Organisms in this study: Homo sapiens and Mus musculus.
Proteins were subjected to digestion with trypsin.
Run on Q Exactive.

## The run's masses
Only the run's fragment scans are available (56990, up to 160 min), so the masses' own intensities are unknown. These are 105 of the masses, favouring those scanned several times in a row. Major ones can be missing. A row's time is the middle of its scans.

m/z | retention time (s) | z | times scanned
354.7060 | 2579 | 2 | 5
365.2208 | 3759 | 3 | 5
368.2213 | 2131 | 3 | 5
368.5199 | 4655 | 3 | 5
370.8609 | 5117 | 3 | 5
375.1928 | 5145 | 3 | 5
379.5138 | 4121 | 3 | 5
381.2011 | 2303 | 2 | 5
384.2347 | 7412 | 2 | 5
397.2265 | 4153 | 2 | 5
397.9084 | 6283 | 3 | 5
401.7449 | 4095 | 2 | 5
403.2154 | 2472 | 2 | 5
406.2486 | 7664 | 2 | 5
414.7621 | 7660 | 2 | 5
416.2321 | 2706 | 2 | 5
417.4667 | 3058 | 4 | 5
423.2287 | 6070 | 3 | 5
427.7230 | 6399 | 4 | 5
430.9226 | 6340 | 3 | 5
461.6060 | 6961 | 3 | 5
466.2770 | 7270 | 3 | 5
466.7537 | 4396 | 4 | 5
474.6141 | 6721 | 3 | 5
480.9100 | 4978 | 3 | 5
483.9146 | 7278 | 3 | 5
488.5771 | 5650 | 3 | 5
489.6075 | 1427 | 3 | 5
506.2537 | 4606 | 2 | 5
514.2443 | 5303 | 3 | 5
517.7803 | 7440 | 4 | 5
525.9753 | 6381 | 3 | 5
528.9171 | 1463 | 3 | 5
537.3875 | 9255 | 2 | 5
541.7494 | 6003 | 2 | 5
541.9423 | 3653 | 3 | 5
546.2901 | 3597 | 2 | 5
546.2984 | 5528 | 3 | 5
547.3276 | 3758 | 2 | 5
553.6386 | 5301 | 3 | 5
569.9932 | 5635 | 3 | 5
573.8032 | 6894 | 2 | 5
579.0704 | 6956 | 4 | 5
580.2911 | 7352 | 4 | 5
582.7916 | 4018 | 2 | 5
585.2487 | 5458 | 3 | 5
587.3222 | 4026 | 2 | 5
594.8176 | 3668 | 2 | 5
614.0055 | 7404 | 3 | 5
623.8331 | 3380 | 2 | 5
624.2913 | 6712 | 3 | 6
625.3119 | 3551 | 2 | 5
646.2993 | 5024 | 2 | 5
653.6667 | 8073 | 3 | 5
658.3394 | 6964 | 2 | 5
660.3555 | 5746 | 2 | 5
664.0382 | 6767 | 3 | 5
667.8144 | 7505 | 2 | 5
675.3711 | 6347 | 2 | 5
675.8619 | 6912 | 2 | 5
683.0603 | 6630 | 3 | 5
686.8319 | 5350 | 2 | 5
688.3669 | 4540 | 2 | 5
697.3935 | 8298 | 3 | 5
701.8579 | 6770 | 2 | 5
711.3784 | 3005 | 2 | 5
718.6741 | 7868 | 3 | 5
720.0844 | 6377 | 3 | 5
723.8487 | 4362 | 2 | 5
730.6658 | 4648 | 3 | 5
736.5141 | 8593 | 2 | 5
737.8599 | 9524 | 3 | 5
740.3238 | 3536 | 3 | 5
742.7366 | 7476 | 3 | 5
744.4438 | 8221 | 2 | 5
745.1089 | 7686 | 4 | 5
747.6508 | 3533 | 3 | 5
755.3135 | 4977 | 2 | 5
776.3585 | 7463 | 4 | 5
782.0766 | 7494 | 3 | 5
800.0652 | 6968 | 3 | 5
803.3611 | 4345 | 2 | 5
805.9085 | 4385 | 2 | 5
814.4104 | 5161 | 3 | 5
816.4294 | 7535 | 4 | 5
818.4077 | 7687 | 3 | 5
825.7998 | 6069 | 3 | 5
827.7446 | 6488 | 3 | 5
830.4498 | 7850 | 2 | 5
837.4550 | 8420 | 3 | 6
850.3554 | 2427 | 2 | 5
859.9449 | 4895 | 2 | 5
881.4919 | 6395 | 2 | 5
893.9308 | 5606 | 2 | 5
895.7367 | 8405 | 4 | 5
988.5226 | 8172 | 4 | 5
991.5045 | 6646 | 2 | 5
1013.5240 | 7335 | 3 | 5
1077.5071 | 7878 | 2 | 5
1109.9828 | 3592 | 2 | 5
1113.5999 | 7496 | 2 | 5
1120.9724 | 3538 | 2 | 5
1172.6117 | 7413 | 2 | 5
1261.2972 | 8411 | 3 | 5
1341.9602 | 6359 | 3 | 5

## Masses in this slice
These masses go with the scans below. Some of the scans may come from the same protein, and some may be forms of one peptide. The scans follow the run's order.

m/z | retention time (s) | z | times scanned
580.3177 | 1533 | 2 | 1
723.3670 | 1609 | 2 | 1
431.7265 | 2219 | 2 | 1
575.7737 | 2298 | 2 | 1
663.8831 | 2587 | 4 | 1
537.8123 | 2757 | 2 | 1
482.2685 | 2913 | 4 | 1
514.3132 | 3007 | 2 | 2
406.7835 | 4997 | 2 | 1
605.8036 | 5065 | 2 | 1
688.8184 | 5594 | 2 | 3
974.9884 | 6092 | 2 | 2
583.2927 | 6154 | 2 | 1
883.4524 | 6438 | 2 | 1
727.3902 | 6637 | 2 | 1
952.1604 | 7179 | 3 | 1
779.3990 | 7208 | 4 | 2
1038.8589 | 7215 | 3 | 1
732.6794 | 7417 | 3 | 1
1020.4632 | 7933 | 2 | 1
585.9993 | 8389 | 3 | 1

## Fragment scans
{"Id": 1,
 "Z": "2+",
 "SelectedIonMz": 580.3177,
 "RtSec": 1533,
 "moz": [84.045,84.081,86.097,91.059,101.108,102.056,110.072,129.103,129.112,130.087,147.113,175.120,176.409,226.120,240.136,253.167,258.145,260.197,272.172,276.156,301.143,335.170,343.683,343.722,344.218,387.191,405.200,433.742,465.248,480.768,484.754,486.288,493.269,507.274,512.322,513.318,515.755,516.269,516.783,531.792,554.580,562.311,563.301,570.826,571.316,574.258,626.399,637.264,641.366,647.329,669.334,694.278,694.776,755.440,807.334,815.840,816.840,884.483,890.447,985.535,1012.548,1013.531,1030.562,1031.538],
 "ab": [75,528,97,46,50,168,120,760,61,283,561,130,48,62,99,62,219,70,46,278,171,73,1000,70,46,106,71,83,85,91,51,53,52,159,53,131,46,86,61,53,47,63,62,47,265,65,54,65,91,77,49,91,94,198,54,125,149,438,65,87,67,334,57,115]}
First choice: LRKDLEEEK
Conf.: 90%
Peak annotations: 147.11 y1, 276.16 y2, 405.20 y3, 647.33 y5, 890.45 y7, 513.32 b4, 626.40 b5, 755.44 b6, 884.48 b7, 1013.53 b8, 507.27 b8(2+), 129.10 y1-18, 130.09 y1-17, 258.15 y2-18, 387.19 y3-18, 253.17 b2-17, 433.74 b7-18(2+), 985.54 a8, 571.32 precursor-18(2+), 84.05 imm. E-18, 84.08 imm. K-17, 86.10 imm. L/I, 101.11 imm. K, 102.06 imm. E

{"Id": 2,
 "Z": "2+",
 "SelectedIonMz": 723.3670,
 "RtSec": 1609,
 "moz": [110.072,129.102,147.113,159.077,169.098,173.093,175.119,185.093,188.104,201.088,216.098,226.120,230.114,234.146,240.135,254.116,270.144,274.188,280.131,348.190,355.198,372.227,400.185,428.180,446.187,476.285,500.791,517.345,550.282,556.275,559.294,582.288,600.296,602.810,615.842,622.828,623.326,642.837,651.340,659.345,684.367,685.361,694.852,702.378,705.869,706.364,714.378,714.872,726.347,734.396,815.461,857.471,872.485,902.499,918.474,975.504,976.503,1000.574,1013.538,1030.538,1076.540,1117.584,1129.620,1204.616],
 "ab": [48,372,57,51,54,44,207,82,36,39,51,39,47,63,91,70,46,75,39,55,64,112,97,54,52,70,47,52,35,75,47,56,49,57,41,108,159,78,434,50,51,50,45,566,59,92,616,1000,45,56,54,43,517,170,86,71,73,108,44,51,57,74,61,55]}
First choice: GSPSSQSIPEKNSK
Conf.: 99%
Peak annotations: 147.11 y1, 234.15 y2, 348.19 y3, 476.29 y4, 702.38 y6, 815.46 y7, 902.50 y8, 1030.54 y9, 1117.58 y10, 559.29 y10(2+), 1204.62 y11, 602.81 y11(2+), 651.34 y12(2+), 694.85 y13(2+), 129.10 y1-18, 684.37 y6-18, 685.36 y6-17, 1013.54 y9-17, 550.28 y10-18(2+), 642.84 y12-17(2+), 726.35 b8-18, 355.20 int. PEK, 400.19 int. PSSQ, 556.28 int. PEKNS, 600.30 int. PSSQSI
Probably co-isolated: QSTEKPEETLKR, charge 2, m/z 723.38; its peaks: 175.12 y1, 216.10 b2, 446.19 b4, 517.35 y4, 872.49 y7, 1000.57 y8, 1129.62 y9

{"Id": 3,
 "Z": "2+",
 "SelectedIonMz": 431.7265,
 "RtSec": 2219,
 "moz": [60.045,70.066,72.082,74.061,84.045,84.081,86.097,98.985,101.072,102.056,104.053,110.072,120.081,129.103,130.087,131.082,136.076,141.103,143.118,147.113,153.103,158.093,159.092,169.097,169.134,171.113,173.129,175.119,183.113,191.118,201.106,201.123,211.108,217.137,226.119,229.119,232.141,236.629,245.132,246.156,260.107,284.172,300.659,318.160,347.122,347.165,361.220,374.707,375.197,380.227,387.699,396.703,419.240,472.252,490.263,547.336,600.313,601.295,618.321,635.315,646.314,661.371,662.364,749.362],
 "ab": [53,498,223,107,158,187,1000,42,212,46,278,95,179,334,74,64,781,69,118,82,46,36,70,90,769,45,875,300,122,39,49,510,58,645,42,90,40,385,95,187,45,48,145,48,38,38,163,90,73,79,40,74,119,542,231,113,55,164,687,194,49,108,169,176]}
First choice: LMQESVR
Conf.: 99%
Peak annotations: 175.12 y1, 361.22 y3, 490.26 y4, 618.32 y5, 749.36 y6, 245.13 b2, 158.09 y1-17, 472.25 y4-18, 236.63 y4-18(2+), 600.31 y5-18, 601.30 y5-17, 300.66 y5-18(2+), 217.14 a2, 260.11 int. MQ, 60.05 imm. S, 72.08 imm. V, 84.05 imm. E-18, 86.10 imm. L/I, 101.07 imm. Q, 102.06 imm. E, 104.05 imm. M

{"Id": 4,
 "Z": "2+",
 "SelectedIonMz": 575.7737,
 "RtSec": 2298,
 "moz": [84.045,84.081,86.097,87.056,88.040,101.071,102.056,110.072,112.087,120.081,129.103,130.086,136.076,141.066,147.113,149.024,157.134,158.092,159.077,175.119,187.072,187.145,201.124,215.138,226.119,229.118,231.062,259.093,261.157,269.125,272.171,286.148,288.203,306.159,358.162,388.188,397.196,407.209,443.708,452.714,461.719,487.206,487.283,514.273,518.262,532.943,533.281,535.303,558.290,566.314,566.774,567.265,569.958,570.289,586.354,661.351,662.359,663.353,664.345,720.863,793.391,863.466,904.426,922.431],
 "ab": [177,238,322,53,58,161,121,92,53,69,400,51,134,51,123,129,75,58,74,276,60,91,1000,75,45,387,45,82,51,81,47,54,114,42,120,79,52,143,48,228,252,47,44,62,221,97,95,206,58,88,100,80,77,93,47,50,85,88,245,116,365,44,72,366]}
First choice: DLEEEKTMR
Conf.: 99%
Peak annotations: 175.12 y1, 306.16 y2, 407.21 y3, 535.30 y4, 664.35 y5, 793.39 y6, 397.20 y6(2+), 922.43 y7, 461.72 y7(2+), 518.26 y8(2+), 229.12 b2, 358.16 b3, 487.21 b4, 158.09 y1-17, 904.43 y7-18, 452.71 y7-18(2+), 88.04 a1, 201.12 a2, 566.77 precursor-18(2+), 567.27 precursor-17(2+), 259.09 int. EE, 84.05 imm. E-18, 84.08 imm. K-17, 86.10 imm. L/I, 102.06 imm. E, 112.09 imm. R-17

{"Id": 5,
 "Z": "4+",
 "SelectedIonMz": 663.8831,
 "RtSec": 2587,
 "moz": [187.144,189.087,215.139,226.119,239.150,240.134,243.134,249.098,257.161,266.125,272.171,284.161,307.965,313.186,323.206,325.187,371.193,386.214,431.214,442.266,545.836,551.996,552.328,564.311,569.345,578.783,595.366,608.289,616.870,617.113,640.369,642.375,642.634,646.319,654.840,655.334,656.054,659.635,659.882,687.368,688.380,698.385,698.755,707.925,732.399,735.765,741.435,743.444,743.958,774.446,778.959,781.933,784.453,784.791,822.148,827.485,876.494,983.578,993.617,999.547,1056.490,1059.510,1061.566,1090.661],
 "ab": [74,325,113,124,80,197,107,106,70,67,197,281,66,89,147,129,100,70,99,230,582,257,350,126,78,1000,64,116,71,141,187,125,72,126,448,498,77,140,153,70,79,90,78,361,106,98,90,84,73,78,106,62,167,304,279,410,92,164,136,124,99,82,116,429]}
First choice: STLEQKPSKPAAPQVPPKKPTPPTK
Conf.: 99%
Peak annotations: 442.27 y4, 640.37 y6, 993.62 y9, 1090.66 y10, 545.84 y10(2+), 595.37 y11(2+), 707.93 y13(2+), 743.44 y14(2+), 778.96 y15(2+), 827.49 y16(2+), 552.00 y16(3+), 983.58 y19(2+), 656.05 y19(3+), 698.76 y20(3+), 741.44 y21(3+), 784.45 y22(3+), 822.15 y23(3+), 189.09 b2, 431.21 b4, 687.37 b6, 999.55 b9, 732.40 b14(2+), 781.93 b15(2+), 284.16 b3-18, 187.14 int. TL-28, 215.14 int. TL, 226.12 int. PQ, 240.13 int. PAA, 243.13 int. LE, 257.16 int. QK, 313.19 int. KPS, 323.21 int. PPK, 325.19 int. PQV, 371.19 int. LEQ, 564.31 int. PAAPQV, 552.33 y16(3+) M+1, 784.79 y22(3+) M+1

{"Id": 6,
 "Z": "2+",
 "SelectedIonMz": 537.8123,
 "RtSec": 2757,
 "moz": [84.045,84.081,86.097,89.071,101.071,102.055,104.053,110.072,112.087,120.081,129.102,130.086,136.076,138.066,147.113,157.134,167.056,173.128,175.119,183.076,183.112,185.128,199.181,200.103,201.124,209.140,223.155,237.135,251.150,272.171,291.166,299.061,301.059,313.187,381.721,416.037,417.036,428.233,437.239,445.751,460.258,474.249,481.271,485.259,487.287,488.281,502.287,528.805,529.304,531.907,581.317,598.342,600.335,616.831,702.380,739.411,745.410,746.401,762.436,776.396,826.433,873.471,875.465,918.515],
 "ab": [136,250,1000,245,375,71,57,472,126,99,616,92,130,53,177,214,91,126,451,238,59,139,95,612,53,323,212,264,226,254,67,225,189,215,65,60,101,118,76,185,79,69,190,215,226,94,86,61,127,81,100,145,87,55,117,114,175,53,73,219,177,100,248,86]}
First choice: LAQFIGNRR
Conf.: 99%
Peak annotations: 175.12 y1, 502.29 y4, 762.44 y6, 381.72 y6(2+), 445.75 y7(2+), 481.27 y8(2+), 185.13 b2, 313.19 b3, 460.26 b4, 428.23 y3-17, 485.26 y4-17, 598.34 y5-17, 745.41 y6-17, 873.47 y7-17, 437.24 y7-17(2+), 157.13 a2, 528.81 precursor-18(2+), 529.30 precursor-17(2+), 84.05 imm. Q-17, 86.10 imm. L/I, 101.07 imm. Q, 112.09 imm. R-17, 120.08 imm. F

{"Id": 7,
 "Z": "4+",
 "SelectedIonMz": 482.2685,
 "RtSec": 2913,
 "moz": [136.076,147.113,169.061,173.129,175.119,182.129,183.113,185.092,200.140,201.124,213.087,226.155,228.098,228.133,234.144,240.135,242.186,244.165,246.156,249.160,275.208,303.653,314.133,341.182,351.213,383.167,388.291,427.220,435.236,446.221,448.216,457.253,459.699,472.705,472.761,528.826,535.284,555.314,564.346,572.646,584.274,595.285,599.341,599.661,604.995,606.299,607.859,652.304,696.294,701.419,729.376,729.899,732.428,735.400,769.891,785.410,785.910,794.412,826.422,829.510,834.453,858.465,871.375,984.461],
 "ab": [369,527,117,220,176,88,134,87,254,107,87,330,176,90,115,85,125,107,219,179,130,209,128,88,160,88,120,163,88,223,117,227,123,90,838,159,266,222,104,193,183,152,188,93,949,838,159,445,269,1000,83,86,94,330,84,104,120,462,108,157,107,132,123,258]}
First choice: LPKEEDSANLKPSELKK
Conf.: 99%
Peak annotations: 147.11 y1, 275.21 y2, 388.29 y3, 701.42 y6, 351.21 y6(2+), 829.51 y7, 528.83 y9(2+), 564.35 y10(2+), 607.86 y11(2+), 729.90 y13(2+), 794.41 y14(2+), 858.47 y15(2+), 572.65 y15(3+), 605.00 y16(3+), 984.46 b9, 769.89 b14(2+), 826.42 b15(2+), 599.34 y11-17(2+), 785.41 y14-18(2+), 785.91 y14-17(2+), 314.13 int. PSE, 427.22 int. PSEL, 555.31 int. PSELK
Probably co-isolated: SHSAPSEVGFSDAR, charge 3, m/z 482.89; its peaks: 175.12 y1, 246.16 y2, 383.17 b4, 448.22 y4, 595.29 y5, 652.30 y6, 696.29 b7

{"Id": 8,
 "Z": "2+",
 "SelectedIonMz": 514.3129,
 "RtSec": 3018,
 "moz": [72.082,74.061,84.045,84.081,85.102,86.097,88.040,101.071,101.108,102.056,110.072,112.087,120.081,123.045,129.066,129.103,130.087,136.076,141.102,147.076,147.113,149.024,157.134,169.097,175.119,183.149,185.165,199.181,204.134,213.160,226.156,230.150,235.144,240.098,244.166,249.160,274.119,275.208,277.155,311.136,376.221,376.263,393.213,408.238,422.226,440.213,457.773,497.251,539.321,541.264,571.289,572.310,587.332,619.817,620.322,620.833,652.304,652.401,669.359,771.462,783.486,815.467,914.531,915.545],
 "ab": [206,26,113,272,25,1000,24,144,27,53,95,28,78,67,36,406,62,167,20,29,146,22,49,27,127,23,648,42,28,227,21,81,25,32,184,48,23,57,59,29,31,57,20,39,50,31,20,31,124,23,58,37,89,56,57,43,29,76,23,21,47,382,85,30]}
First choice: IVYLYTKK
Conf.: 99%
Peak annotations: 147.11 y1, 275.21 y2, 539.32 y4, 652.40 y5, 815.47 y6, 408.24 y6(2+), 914.53 y7, 457.77 y7(2+), 213.16 b2, 376.22 b3, 129.10 y1-18, 130.09 y1-17, 185.17 a2, 230.15 int. TK, 249.16 int. YL-28, 277.16 int. YL, 393.21 int. YTK, 541.26 int. YLYT, 72.08 imm. V, 74.06 imm. T, 84.08 imm. K-17, 86.10 imm. L/I, 101.11 imm. K, 136.08 imm. Y

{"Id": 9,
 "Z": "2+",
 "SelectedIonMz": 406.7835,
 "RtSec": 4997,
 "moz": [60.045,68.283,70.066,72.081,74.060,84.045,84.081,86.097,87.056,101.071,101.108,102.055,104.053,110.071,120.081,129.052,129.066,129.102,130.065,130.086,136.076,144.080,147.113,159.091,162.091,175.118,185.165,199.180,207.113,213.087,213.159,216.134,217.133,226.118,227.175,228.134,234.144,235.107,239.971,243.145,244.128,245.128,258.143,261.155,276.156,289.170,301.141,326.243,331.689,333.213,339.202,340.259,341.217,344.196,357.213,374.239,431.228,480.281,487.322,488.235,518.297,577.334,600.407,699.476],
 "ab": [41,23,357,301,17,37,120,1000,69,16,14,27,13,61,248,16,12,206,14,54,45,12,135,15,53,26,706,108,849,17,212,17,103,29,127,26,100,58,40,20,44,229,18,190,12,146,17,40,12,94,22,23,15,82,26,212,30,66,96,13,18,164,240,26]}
First choice: LVLILNK
Conf.: 98%
Peak annotations: 147.11 y1, 261.16 y2, 374.24 y3, 487.32 y4, 600.41 y5, 699.48 y6, 213.16 b2, 326.24 b3, 129.10 y1-18, 130.09 y1-17, 243.15 y2-18, 244.13 y2-17, 357.21 y3-17, 185.17 a2, 199.18 int. LI-28, 227.18 int. LI, 228.13 int. LN, 340.26 int. LIL, 341.22 int. ILN, 72.08 imm. V, 84.08 imm. K-17, 86.10 imm. L/I, 87.06 imm. N, 101.11 imm. K

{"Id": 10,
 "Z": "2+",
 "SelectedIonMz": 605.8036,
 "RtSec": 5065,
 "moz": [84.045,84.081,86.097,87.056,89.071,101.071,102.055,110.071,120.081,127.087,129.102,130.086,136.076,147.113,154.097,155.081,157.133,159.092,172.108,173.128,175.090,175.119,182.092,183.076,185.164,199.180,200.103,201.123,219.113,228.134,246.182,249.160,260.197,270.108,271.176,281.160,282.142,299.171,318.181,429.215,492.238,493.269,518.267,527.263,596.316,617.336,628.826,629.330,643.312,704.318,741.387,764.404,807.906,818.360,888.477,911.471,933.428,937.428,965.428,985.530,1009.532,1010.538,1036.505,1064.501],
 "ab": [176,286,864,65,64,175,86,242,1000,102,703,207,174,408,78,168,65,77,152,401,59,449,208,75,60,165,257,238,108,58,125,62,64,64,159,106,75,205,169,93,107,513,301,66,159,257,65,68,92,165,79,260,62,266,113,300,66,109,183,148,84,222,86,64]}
First choice: RGMFPDNFVK
Conf.: 99%
Peak annotations: 147.11 y1, 246.18 y2, 492.24 b4, 704.32 b6, 818.36 b7, 965.43 b8, 1064.50 b9, 129.10 y1-18, 130.09 y1-17, 937.43 a8, 1036.51 a9, 84.08 imm. K-17, 87.06 imm. N, 120.08 imm. F

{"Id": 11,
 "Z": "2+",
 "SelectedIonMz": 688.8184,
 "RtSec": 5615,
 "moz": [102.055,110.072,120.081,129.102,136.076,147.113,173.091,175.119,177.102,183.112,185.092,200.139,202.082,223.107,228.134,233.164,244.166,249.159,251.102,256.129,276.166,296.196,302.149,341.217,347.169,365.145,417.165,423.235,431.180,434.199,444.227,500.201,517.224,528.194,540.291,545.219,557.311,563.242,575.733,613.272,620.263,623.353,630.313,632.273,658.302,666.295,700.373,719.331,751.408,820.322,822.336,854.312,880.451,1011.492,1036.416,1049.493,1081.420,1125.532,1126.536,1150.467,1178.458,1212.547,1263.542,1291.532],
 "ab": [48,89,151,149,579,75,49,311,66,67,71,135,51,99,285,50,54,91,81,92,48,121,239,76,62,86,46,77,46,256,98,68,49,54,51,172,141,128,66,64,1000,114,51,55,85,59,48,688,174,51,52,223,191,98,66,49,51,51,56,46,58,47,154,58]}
First choice: YSNMEQSLFTR isolated at M+1
Conf.: 90%
Peak annotations: 175.12 y1, 276.17 y2, 423.24 y3, 623.35 y5, 751.41 y6, 880.45 y7, 1011.49 y8, 1125.53 y9, 251.10 b2, 365.15 b3, 223.11 a2, 102.06 imm. E, 120.08 imm. F, 136.08 imm. Y, 1126.54 y9 M+1

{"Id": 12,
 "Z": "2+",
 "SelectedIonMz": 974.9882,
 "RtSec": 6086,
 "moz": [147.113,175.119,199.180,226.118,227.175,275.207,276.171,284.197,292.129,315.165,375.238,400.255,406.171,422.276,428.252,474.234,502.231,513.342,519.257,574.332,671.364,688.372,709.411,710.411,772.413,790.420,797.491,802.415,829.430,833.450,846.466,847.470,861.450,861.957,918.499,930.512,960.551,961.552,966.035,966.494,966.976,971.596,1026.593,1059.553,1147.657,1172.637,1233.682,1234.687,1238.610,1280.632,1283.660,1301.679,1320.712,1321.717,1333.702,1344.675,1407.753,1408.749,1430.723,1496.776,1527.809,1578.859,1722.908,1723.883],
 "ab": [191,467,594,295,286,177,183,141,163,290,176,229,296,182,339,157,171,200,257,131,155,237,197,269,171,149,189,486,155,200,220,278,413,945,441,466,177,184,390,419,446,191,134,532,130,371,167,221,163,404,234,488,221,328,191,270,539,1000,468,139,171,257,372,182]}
First choice: SGFNLEELEKNNAQSIR
Conf.: 99%
Peak annotations: 175.12 y1, 375.24 y3, 574.33 y5, 688.37 y6, 802.42 y7, 930.51 y8, 1059.55 y9, 1172.64 y10, 1301.68 y11, 1430.72 y12, 772.41 y13(2+), 829.43 y14(2+), 292.13 b3, 406.17 b4, 519.26 b5, 1283.66 y11-18, 502.23 b5-17
Probably co-isolated: ILGSGISSSSVLHGMVFKK, charge 2, m/z 974.04; its peaks: 147.11 y1, 227.18 b2, 275.21 y2, 284.20 b3, 422.28 y3, 428.25 b5, 709.41 y6, 846.47 y7

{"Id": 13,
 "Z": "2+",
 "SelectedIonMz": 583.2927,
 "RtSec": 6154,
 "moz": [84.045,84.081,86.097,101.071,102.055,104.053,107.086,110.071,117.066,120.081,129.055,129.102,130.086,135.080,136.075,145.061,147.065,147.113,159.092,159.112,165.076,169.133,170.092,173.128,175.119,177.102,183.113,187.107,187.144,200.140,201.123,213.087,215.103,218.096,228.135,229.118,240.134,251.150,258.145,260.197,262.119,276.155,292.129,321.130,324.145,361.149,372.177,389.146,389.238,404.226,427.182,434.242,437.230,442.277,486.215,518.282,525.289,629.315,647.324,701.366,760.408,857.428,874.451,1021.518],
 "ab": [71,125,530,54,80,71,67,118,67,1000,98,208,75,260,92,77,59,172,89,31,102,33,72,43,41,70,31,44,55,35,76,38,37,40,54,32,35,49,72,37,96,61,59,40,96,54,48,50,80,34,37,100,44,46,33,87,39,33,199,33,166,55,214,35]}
Compared with scan 12, this peptide measures about 783.39 Da lighter. The peaks in common include that scan's b3. Shifted by that mass: scan 12's y9 to 276.16 (y2 here), y10 to 389.24 (y3 here), y11 to 518.28 (y4 here), y12 to 647.32 (y5 here).
First choice: SGFNLEELEK
Conf.: 99%
Peak annotations: 147.11 y1, 276.16 y2, 389.24 y3, 518.28 y4, 647.32 y5, 760.41 y6, 874.45 y7, 1021.52 y8, 145.06 b2, 292.13 b3, 129.10 y1-18, 130.09 y1-17, 258.15 y2-18, 629.32 y5-18, 857.43 y7-17, 389.15 b4-17, 117.07 a2, 200.14 int. NL-28, 228.14 int. NL, 262.12 int. FN, 372.18 int. LEE, 486.22 int. NLEE, 84.05 imm. E-18, 84.08 imm. K-17, 86.10 imm. L/I, 102.06 imm. E, 120.08 imm. F

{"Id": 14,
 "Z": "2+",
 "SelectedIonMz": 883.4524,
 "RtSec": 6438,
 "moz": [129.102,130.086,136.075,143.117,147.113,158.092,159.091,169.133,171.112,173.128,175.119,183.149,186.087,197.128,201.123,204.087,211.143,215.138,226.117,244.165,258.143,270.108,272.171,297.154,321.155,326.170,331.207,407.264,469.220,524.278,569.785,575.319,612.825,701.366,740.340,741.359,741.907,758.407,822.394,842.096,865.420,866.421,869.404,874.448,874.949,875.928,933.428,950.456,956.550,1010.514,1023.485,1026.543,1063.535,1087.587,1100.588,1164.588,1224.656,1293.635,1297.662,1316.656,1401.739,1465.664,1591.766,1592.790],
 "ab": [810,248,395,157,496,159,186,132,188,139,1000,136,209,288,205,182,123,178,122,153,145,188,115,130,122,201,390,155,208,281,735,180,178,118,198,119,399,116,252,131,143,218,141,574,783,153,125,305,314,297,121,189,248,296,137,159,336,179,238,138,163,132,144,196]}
First choice: ENGQLHMVNLALDGVR
Conf.: 70%
Other contenders: GIISAADRLEAAEMYR (confidence 5%); another sequence or form (confidence 25%)
Another sequence also explains some of the peaks.
Peak annotations for the first candidate: 175.12 y1, 331.21 y3, 956.55 y9, 1087.59 y10, 1224.66 y11, 612.83 y11(2+), 1591.77 b15, 158.09 y1-17, 874.45 precursor-18(2+), 874.95 precursor-17(2+)

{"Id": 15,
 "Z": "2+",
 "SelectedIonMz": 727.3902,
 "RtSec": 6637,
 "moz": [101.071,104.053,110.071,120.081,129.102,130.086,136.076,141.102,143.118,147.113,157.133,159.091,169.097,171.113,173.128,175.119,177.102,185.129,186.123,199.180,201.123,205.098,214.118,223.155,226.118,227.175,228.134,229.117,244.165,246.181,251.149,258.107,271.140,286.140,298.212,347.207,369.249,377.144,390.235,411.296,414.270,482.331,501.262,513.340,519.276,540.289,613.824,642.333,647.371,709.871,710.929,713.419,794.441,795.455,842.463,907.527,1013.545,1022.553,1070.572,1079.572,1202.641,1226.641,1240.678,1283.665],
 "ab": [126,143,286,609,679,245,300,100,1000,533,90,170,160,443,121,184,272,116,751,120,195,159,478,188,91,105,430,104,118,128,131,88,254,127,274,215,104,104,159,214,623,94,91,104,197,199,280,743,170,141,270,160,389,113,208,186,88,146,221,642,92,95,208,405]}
First choice: GIGFGDIFKEGSVK
Conf.: 99%
Peak annotations: 147.11 y1, 246.18 y2, 390.24 y4, 519.28 y5, 647.37 y6, 794.44 y7, 907.53 y8, 1022.55 y9, 1079.57 y10, 540.29 y10(2+), 1226.64 y11, 613.82 y11(2+), 1283.67 y12, 642.33 y12(2+), 171.11 b2, 228.13 b3, 129.10 y1-18, 130.09 y1-17, 501.26 y5-18, 143.12 a2, 177.10 int. GF-28, 201.12 int. DI-28, 205.10 int. GF, 229.12 int. DI, 286.14 int. GDI, 377.14 int. GFGD, 120.08 imm. F

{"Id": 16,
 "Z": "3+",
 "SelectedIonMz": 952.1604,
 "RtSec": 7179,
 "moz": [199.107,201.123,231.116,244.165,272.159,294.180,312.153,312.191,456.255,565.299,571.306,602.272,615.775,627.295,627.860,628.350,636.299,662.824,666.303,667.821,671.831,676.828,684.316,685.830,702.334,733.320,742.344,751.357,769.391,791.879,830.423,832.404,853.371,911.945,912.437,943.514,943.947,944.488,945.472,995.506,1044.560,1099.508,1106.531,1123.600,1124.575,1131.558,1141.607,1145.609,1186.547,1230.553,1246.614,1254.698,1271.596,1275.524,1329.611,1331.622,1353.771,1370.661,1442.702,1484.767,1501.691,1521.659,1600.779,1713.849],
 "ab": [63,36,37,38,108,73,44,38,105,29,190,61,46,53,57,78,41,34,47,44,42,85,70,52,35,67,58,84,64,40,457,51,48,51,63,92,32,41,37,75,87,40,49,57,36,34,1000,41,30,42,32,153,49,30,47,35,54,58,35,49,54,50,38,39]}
First choice: VATPVDWKDGDSVMVLPTIPEEEAKK
Conf.: 90%
Peak annotations: 830.42 y7, 943.51 y8, 1044.56 y9, 1141.61 y10, 571.31 y10(2+), 1254.70 y11, 627.86 y11(2+), 1353.77 y12, 272.16 b3, 769.39 b7, 1271.60 b12, 636.30 b12(2+), 1370.66 b13, 685.83 b13(2+), 1501.69 b14, 751.36 b14(2+), 1600.78 b15, 1713.85 b16, 1123.60 y10-18, 1124.58 y10-17, 565.30 b6-18, 627.30 b12-18(2+), 676.83 b13-18(2+), 742.34 b14-18(2+), 791.88 b15-18(2+), 1246.61 b23-17(2+), 244.17 a3, 199.11 int. TP, 231.12 int. VM, 294.18 int. LPT-18, 312.19 int. LPT, 684.32 int. PEEEAK

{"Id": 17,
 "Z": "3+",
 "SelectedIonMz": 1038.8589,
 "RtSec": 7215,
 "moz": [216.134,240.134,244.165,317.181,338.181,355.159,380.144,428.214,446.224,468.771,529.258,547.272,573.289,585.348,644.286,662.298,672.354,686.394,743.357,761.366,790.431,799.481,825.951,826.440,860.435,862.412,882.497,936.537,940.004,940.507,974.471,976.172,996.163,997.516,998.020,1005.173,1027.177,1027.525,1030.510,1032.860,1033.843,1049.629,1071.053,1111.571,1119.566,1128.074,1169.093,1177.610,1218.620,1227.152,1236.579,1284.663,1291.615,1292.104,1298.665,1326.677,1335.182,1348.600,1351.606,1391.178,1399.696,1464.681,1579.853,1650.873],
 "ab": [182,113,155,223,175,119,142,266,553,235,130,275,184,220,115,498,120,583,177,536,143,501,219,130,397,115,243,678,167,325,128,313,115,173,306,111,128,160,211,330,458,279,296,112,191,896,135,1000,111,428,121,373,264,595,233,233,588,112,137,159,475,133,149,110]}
First choice: TSKETDVVNFDDIASSENLLHLTANRPK
Conf.: 99%
Peak annotations: 244.17 y2, 585.35 y5, 686.39 y6, 799.48 y7, 936.54 y8, 468.77 y8(2+), 1049.63 y9, 1579.85 y14, 790.43 y14(2+), 1650.87 y15, 825.95 y15(2+), 882.50 y16(2+), 940.00 y17(2+), 997.52 y18(2+), 1071.05 y19(2+), 1128.07 y20(2+), 1177.61 y21(2+), 1227.15 y22(2+), 1284.66 y23(2+), 1335.18 y24(2+), 1399.70 y25(2+), 976.17 y26(3+), 1005.17 y27(3+), 317.18 b3, 446.22 b4, 547.27 b5, 662.30 b6, 761.37 b7, 860.44 b8, 974.47 b9, 1236.58 b11, 1351.61 b12, 1464.68 b13, 1119.57 y20-17(2+), 1169.09 y21-17(2+), 1218.62 y22-17(2+), 1326.68 y24-17(2+), 1391.18 y25-17(2+), 428.21 b4-18, 529.26 b5-18, 644.29 b6-18, 743.36 b7-18, 1032.86 precursor-18(3+), 216.13 int. SK, 940.51 y17(2+) M+1, 998.02 y18(2+) M+1

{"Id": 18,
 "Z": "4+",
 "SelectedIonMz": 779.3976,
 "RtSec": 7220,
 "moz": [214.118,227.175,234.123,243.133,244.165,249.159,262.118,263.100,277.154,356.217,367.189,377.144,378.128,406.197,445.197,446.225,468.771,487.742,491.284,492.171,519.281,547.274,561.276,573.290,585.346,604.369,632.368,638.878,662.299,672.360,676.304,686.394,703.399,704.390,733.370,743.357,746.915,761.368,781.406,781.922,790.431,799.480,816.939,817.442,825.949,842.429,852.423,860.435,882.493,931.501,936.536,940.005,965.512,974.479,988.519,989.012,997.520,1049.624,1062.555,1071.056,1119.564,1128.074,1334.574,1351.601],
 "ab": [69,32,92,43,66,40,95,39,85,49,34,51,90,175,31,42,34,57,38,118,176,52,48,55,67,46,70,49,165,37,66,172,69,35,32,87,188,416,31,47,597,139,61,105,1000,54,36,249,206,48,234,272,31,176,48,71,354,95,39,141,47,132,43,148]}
Same neutral mass as scan 17, in a different charge state and at about the same time. Recurring here: that scan's y9, y14(2+), y15(2+), y16(2+), y17(2+), y18(2+), y19(2+) and y20(2+).
First choice: TSKETDVVNFDDIASSENLLHLTANRPK
Conf.: 99%
Peak annotations: 244.17 y2, 585.35 y5, 686.39 y6, 799.48 y7, 936.54 y8, 468.77 y8(2+), 1049.62 y9, 638.88 y11(2+), 703.40 y12(2+), 746.92 y13(2+), 790.43 y14(2+), 825.95 y15(2+), 882.49 y16(2+), 940.01 y17(2+), 997.52 y18(2+), 1071.06 y19(2+), 1128.07 y20(2+), 446.23 b4, 547.27 b5, 662.30 b6, 761.37 b7, 860.44 b8, 974.48 b9, 487.74 b9(2+), 561.28 b10(2+), 1351.60 b12, 676.30 b12(2+), 781.92 y14-17(2+), 816.94 y15-18(2+), 817.44 y15-17(2+), 988.52 y18-18(2+), 989.01 y18-17(2+), 1119.56 y20-17(2+), 743.36 b7-18, 842.43 b8-18, 1334.57 b12-17, 519.28 a5, 733.37 a7, 214.12 int. VN, 227.18 int. LL, 234.12 int. NF-28, 262.12 int. NF, 377.14 int. NFD, 378.13 int. FDD, 492.17 int. NFDD

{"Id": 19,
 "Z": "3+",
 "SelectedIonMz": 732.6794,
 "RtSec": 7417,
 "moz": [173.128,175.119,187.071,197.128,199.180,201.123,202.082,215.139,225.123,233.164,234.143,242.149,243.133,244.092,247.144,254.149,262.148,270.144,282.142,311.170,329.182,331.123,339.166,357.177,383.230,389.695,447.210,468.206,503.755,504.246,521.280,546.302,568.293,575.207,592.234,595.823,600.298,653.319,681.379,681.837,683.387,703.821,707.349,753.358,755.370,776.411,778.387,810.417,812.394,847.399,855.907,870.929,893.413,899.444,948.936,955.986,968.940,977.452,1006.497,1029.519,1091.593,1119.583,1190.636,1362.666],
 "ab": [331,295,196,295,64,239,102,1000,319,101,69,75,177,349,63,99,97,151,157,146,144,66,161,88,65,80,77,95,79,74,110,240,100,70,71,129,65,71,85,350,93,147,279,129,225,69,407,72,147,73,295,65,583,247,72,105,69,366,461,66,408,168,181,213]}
First choice: ELGGESNFGDALLDAGESMKR
Conf.: 99%
Peak annotations: 175.12 y1, 521.28 y4, 707.35 y6, 778.39 y7, 389.70 y7(2+), 893.41 y8, 447.21 y8(2+), 1006.50 y9, 503.76 y9(2+), 1119.58 y10, 1362.67 y13, 681.84 y13(2+), 755.37 y14(2+), 812.39 y15(2+), 855.91 y16(2+), 948.94 y18(2+), 977.45 y19(2+), 243.13 b2, 357.18 b4, 847.40 y16-17(2+), 968.94 y19-17(2+), 225.12 b2-18, 282.14 b3-18, 339.17 b4-18, 468.21 b5-18, 215.14 a2, 329.18 a4, 187.07 int. GE, 202.08 int. SN, 244.09 int. GGE, 331.12 int. ESN

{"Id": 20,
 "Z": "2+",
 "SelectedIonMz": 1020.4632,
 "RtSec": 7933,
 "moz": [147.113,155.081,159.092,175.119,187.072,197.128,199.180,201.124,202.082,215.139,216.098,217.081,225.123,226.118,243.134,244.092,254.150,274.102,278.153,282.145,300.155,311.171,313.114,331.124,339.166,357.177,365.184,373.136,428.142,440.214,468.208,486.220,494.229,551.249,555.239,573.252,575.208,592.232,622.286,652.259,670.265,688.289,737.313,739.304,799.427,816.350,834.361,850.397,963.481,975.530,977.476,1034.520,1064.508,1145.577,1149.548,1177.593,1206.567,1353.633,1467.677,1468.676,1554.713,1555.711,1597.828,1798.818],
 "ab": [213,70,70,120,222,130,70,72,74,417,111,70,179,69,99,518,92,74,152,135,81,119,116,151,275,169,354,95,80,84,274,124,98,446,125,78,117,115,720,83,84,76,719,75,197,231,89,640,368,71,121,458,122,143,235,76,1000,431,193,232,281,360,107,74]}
Compared with scan 19, the neutral mass is about 156.10 Da lighter. The peaks in common include scan 19's b2 and b4. Shifted by that mass: scan 19's y4 to 365.18 (y3 here), y6 to 551.25 (y5 here), y7 to 622.29 (y6 here), y8 to 737.31 (y7 here), y9 to 850.40 (y8 here).
First choice: ELGGESNFGDALLDAGESMK
Conf.: 99%
Peak annotations: 147.11 y1, 278.15 y2, 365.18 y3, 494.23 y4, 551.25 y5, 622.29 y6, 737.31 y7, 850.40 y8, 963.48 y9, 1034.52 y10, 1149.55 y11, 1206.57 y12, 1353.63 y13, 1467.68 y14, 1554.71 y15, 243.13 b2, 300.16 b3, 357.18 b4, 486.22 b5, 573.25 b6, 834.36 b8, 225.12 b2-18, 282.15 b3-18, 339.17 b4-18, 468.21 b5-18, 555.24 b6-18, 670.27 b7-17, 816.35 b8-18, 215.14 a2, 187.07 int. GE, 202.08 int. SN, 217.08 int. ES, 244.09 int. GGE, 274.10 int. GES, 313.11 int. ESN-18, 331.12 int. ESN, 373.14 int. DAGE, 1468.68 y14 M+1, 1555.71 y15 M+1

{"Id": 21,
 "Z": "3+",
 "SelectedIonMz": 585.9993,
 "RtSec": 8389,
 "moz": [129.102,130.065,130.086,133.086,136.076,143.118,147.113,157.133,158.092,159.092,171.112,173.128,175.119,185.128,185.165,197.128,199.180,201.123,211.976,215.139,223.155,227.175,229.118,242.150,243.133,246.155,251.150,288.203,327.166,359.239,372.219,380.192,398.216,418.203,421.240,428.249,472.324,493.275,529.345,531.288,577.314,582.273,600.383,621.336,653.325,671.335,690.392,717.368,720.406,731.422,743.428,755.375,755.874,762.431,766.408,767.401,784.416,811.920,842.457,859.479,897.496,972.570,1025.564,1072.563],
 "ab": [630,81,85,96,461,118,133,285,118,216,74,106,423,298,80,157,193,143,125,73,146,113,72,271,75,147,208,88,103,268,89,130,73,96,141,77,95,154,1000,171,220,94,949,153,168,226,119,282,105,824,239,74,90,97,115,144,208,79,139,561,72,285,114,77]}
First choice: IAEGVNSLLQMAGLLAR
Conf.: 99%
Peak annotations: 175.12 y1, 246.16 y2, 359.24 y3, 472.32 y4, 529.35 y5, 600.38 y6, 731.42 y7, 859.48 y8, 972.57 y9, 185.13 b2, 671.34 b7, 784.42 b8, 897.50 b9, 1025.56 b10, 158.09 y1-17, 842.46 y8-17, 653.33 b7-18, 766.41 b8-18, 767.40 b8-17, 157.13 a2, 143.12 int. GL-28, 171.11 int. GL, 173.13 int. SL-28, 199.18 int. LL-28, 201.12 int. SL, 227.18 int. LL, 242.15 int. LQ, 428.25 int. NSLL

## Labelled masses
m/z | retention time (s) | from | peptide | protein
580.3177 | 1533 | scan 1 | LRKDLEEEK | CD2AP
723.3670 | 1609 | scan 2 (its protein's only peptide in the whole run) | GSPSSQSIPEKNSK | KIF13A (rests on one peptide)
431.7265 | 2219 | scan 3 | LMQESVR | DNAJC11
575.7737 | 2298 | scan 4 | DLEEEKTMR | CD2AP
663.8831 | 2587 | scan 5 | STLEQKPSKPAAPQVPPKKPTPPTK | CD2AP
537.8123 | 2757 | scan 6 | LAQFIGNRR | NOP56
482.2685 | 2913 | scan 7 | LPKEEDSANLKPSELKK | CD2AP
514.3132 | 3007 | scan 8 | IVYLYTKK | RPL34
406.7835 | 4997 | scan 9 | LVLILNK | GNL3 (or a close relative)
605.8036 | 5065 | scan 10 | RGMFPDNFVK | CD2AP
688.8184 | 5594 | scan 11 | YSNMEQSLFTR isolated at M+1 | -
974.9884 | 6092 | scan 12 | SGFNLEELEKNNAQSIR | GNL3
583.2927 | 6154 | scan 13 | SGFNLEELEK | GNL3
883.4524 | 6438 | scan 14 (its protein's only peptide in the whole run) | ENGQLHMVNLALDGVR (uncertain) | LRRC42, if the peptide is right (rests on one peptide)
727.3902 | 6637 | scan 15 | GIGFGDIFKEGSVK | CD2AP
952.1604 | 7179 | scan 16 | VATPVDWKDGDSVMVLPTIPEEEAKK | PRDX6
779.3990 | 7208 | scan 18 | TSKETDVVNFDDIASSENLLHLTANRPK | CD2AP
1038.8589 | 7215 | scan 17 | TSKETDVVNFDDIASSENLLHLTANRPK | CD2AP
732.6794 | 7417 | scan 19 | ELGGESNFGDALLDAGESMKR | SH3GL1
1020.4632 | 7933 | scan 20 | ELGGESNFGDALLDAGESMK | SH3GL1
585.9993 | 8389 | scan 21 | IAEGVNSLLQMAGLLAR | RFC2

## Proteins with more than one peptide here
- Scans 1, 4, 5, 7, 10, 15, 17 and 18: 7 peptides of CD2-associated protein (CD2AP, Q9Y5K6). These scans cover residues 46-55, 213-226, 373-397, 468-495, 521-537 and 611-622 of its 639 residues.
- Scans 9, 12 and 13: 3 peptides of Guanine nucleotide-binding protein-like 3 (GNL3, Q9BVP2). These scans cover residues 173-179 and 425-441 of its 549 residues. 1 of the peptides could also come from a close relative.
- Scans 19 and 20: 2 peptides of Endophilin-A2 (SH3GL1, Q99961). These scans cover residues 103-123 of its 368 residues.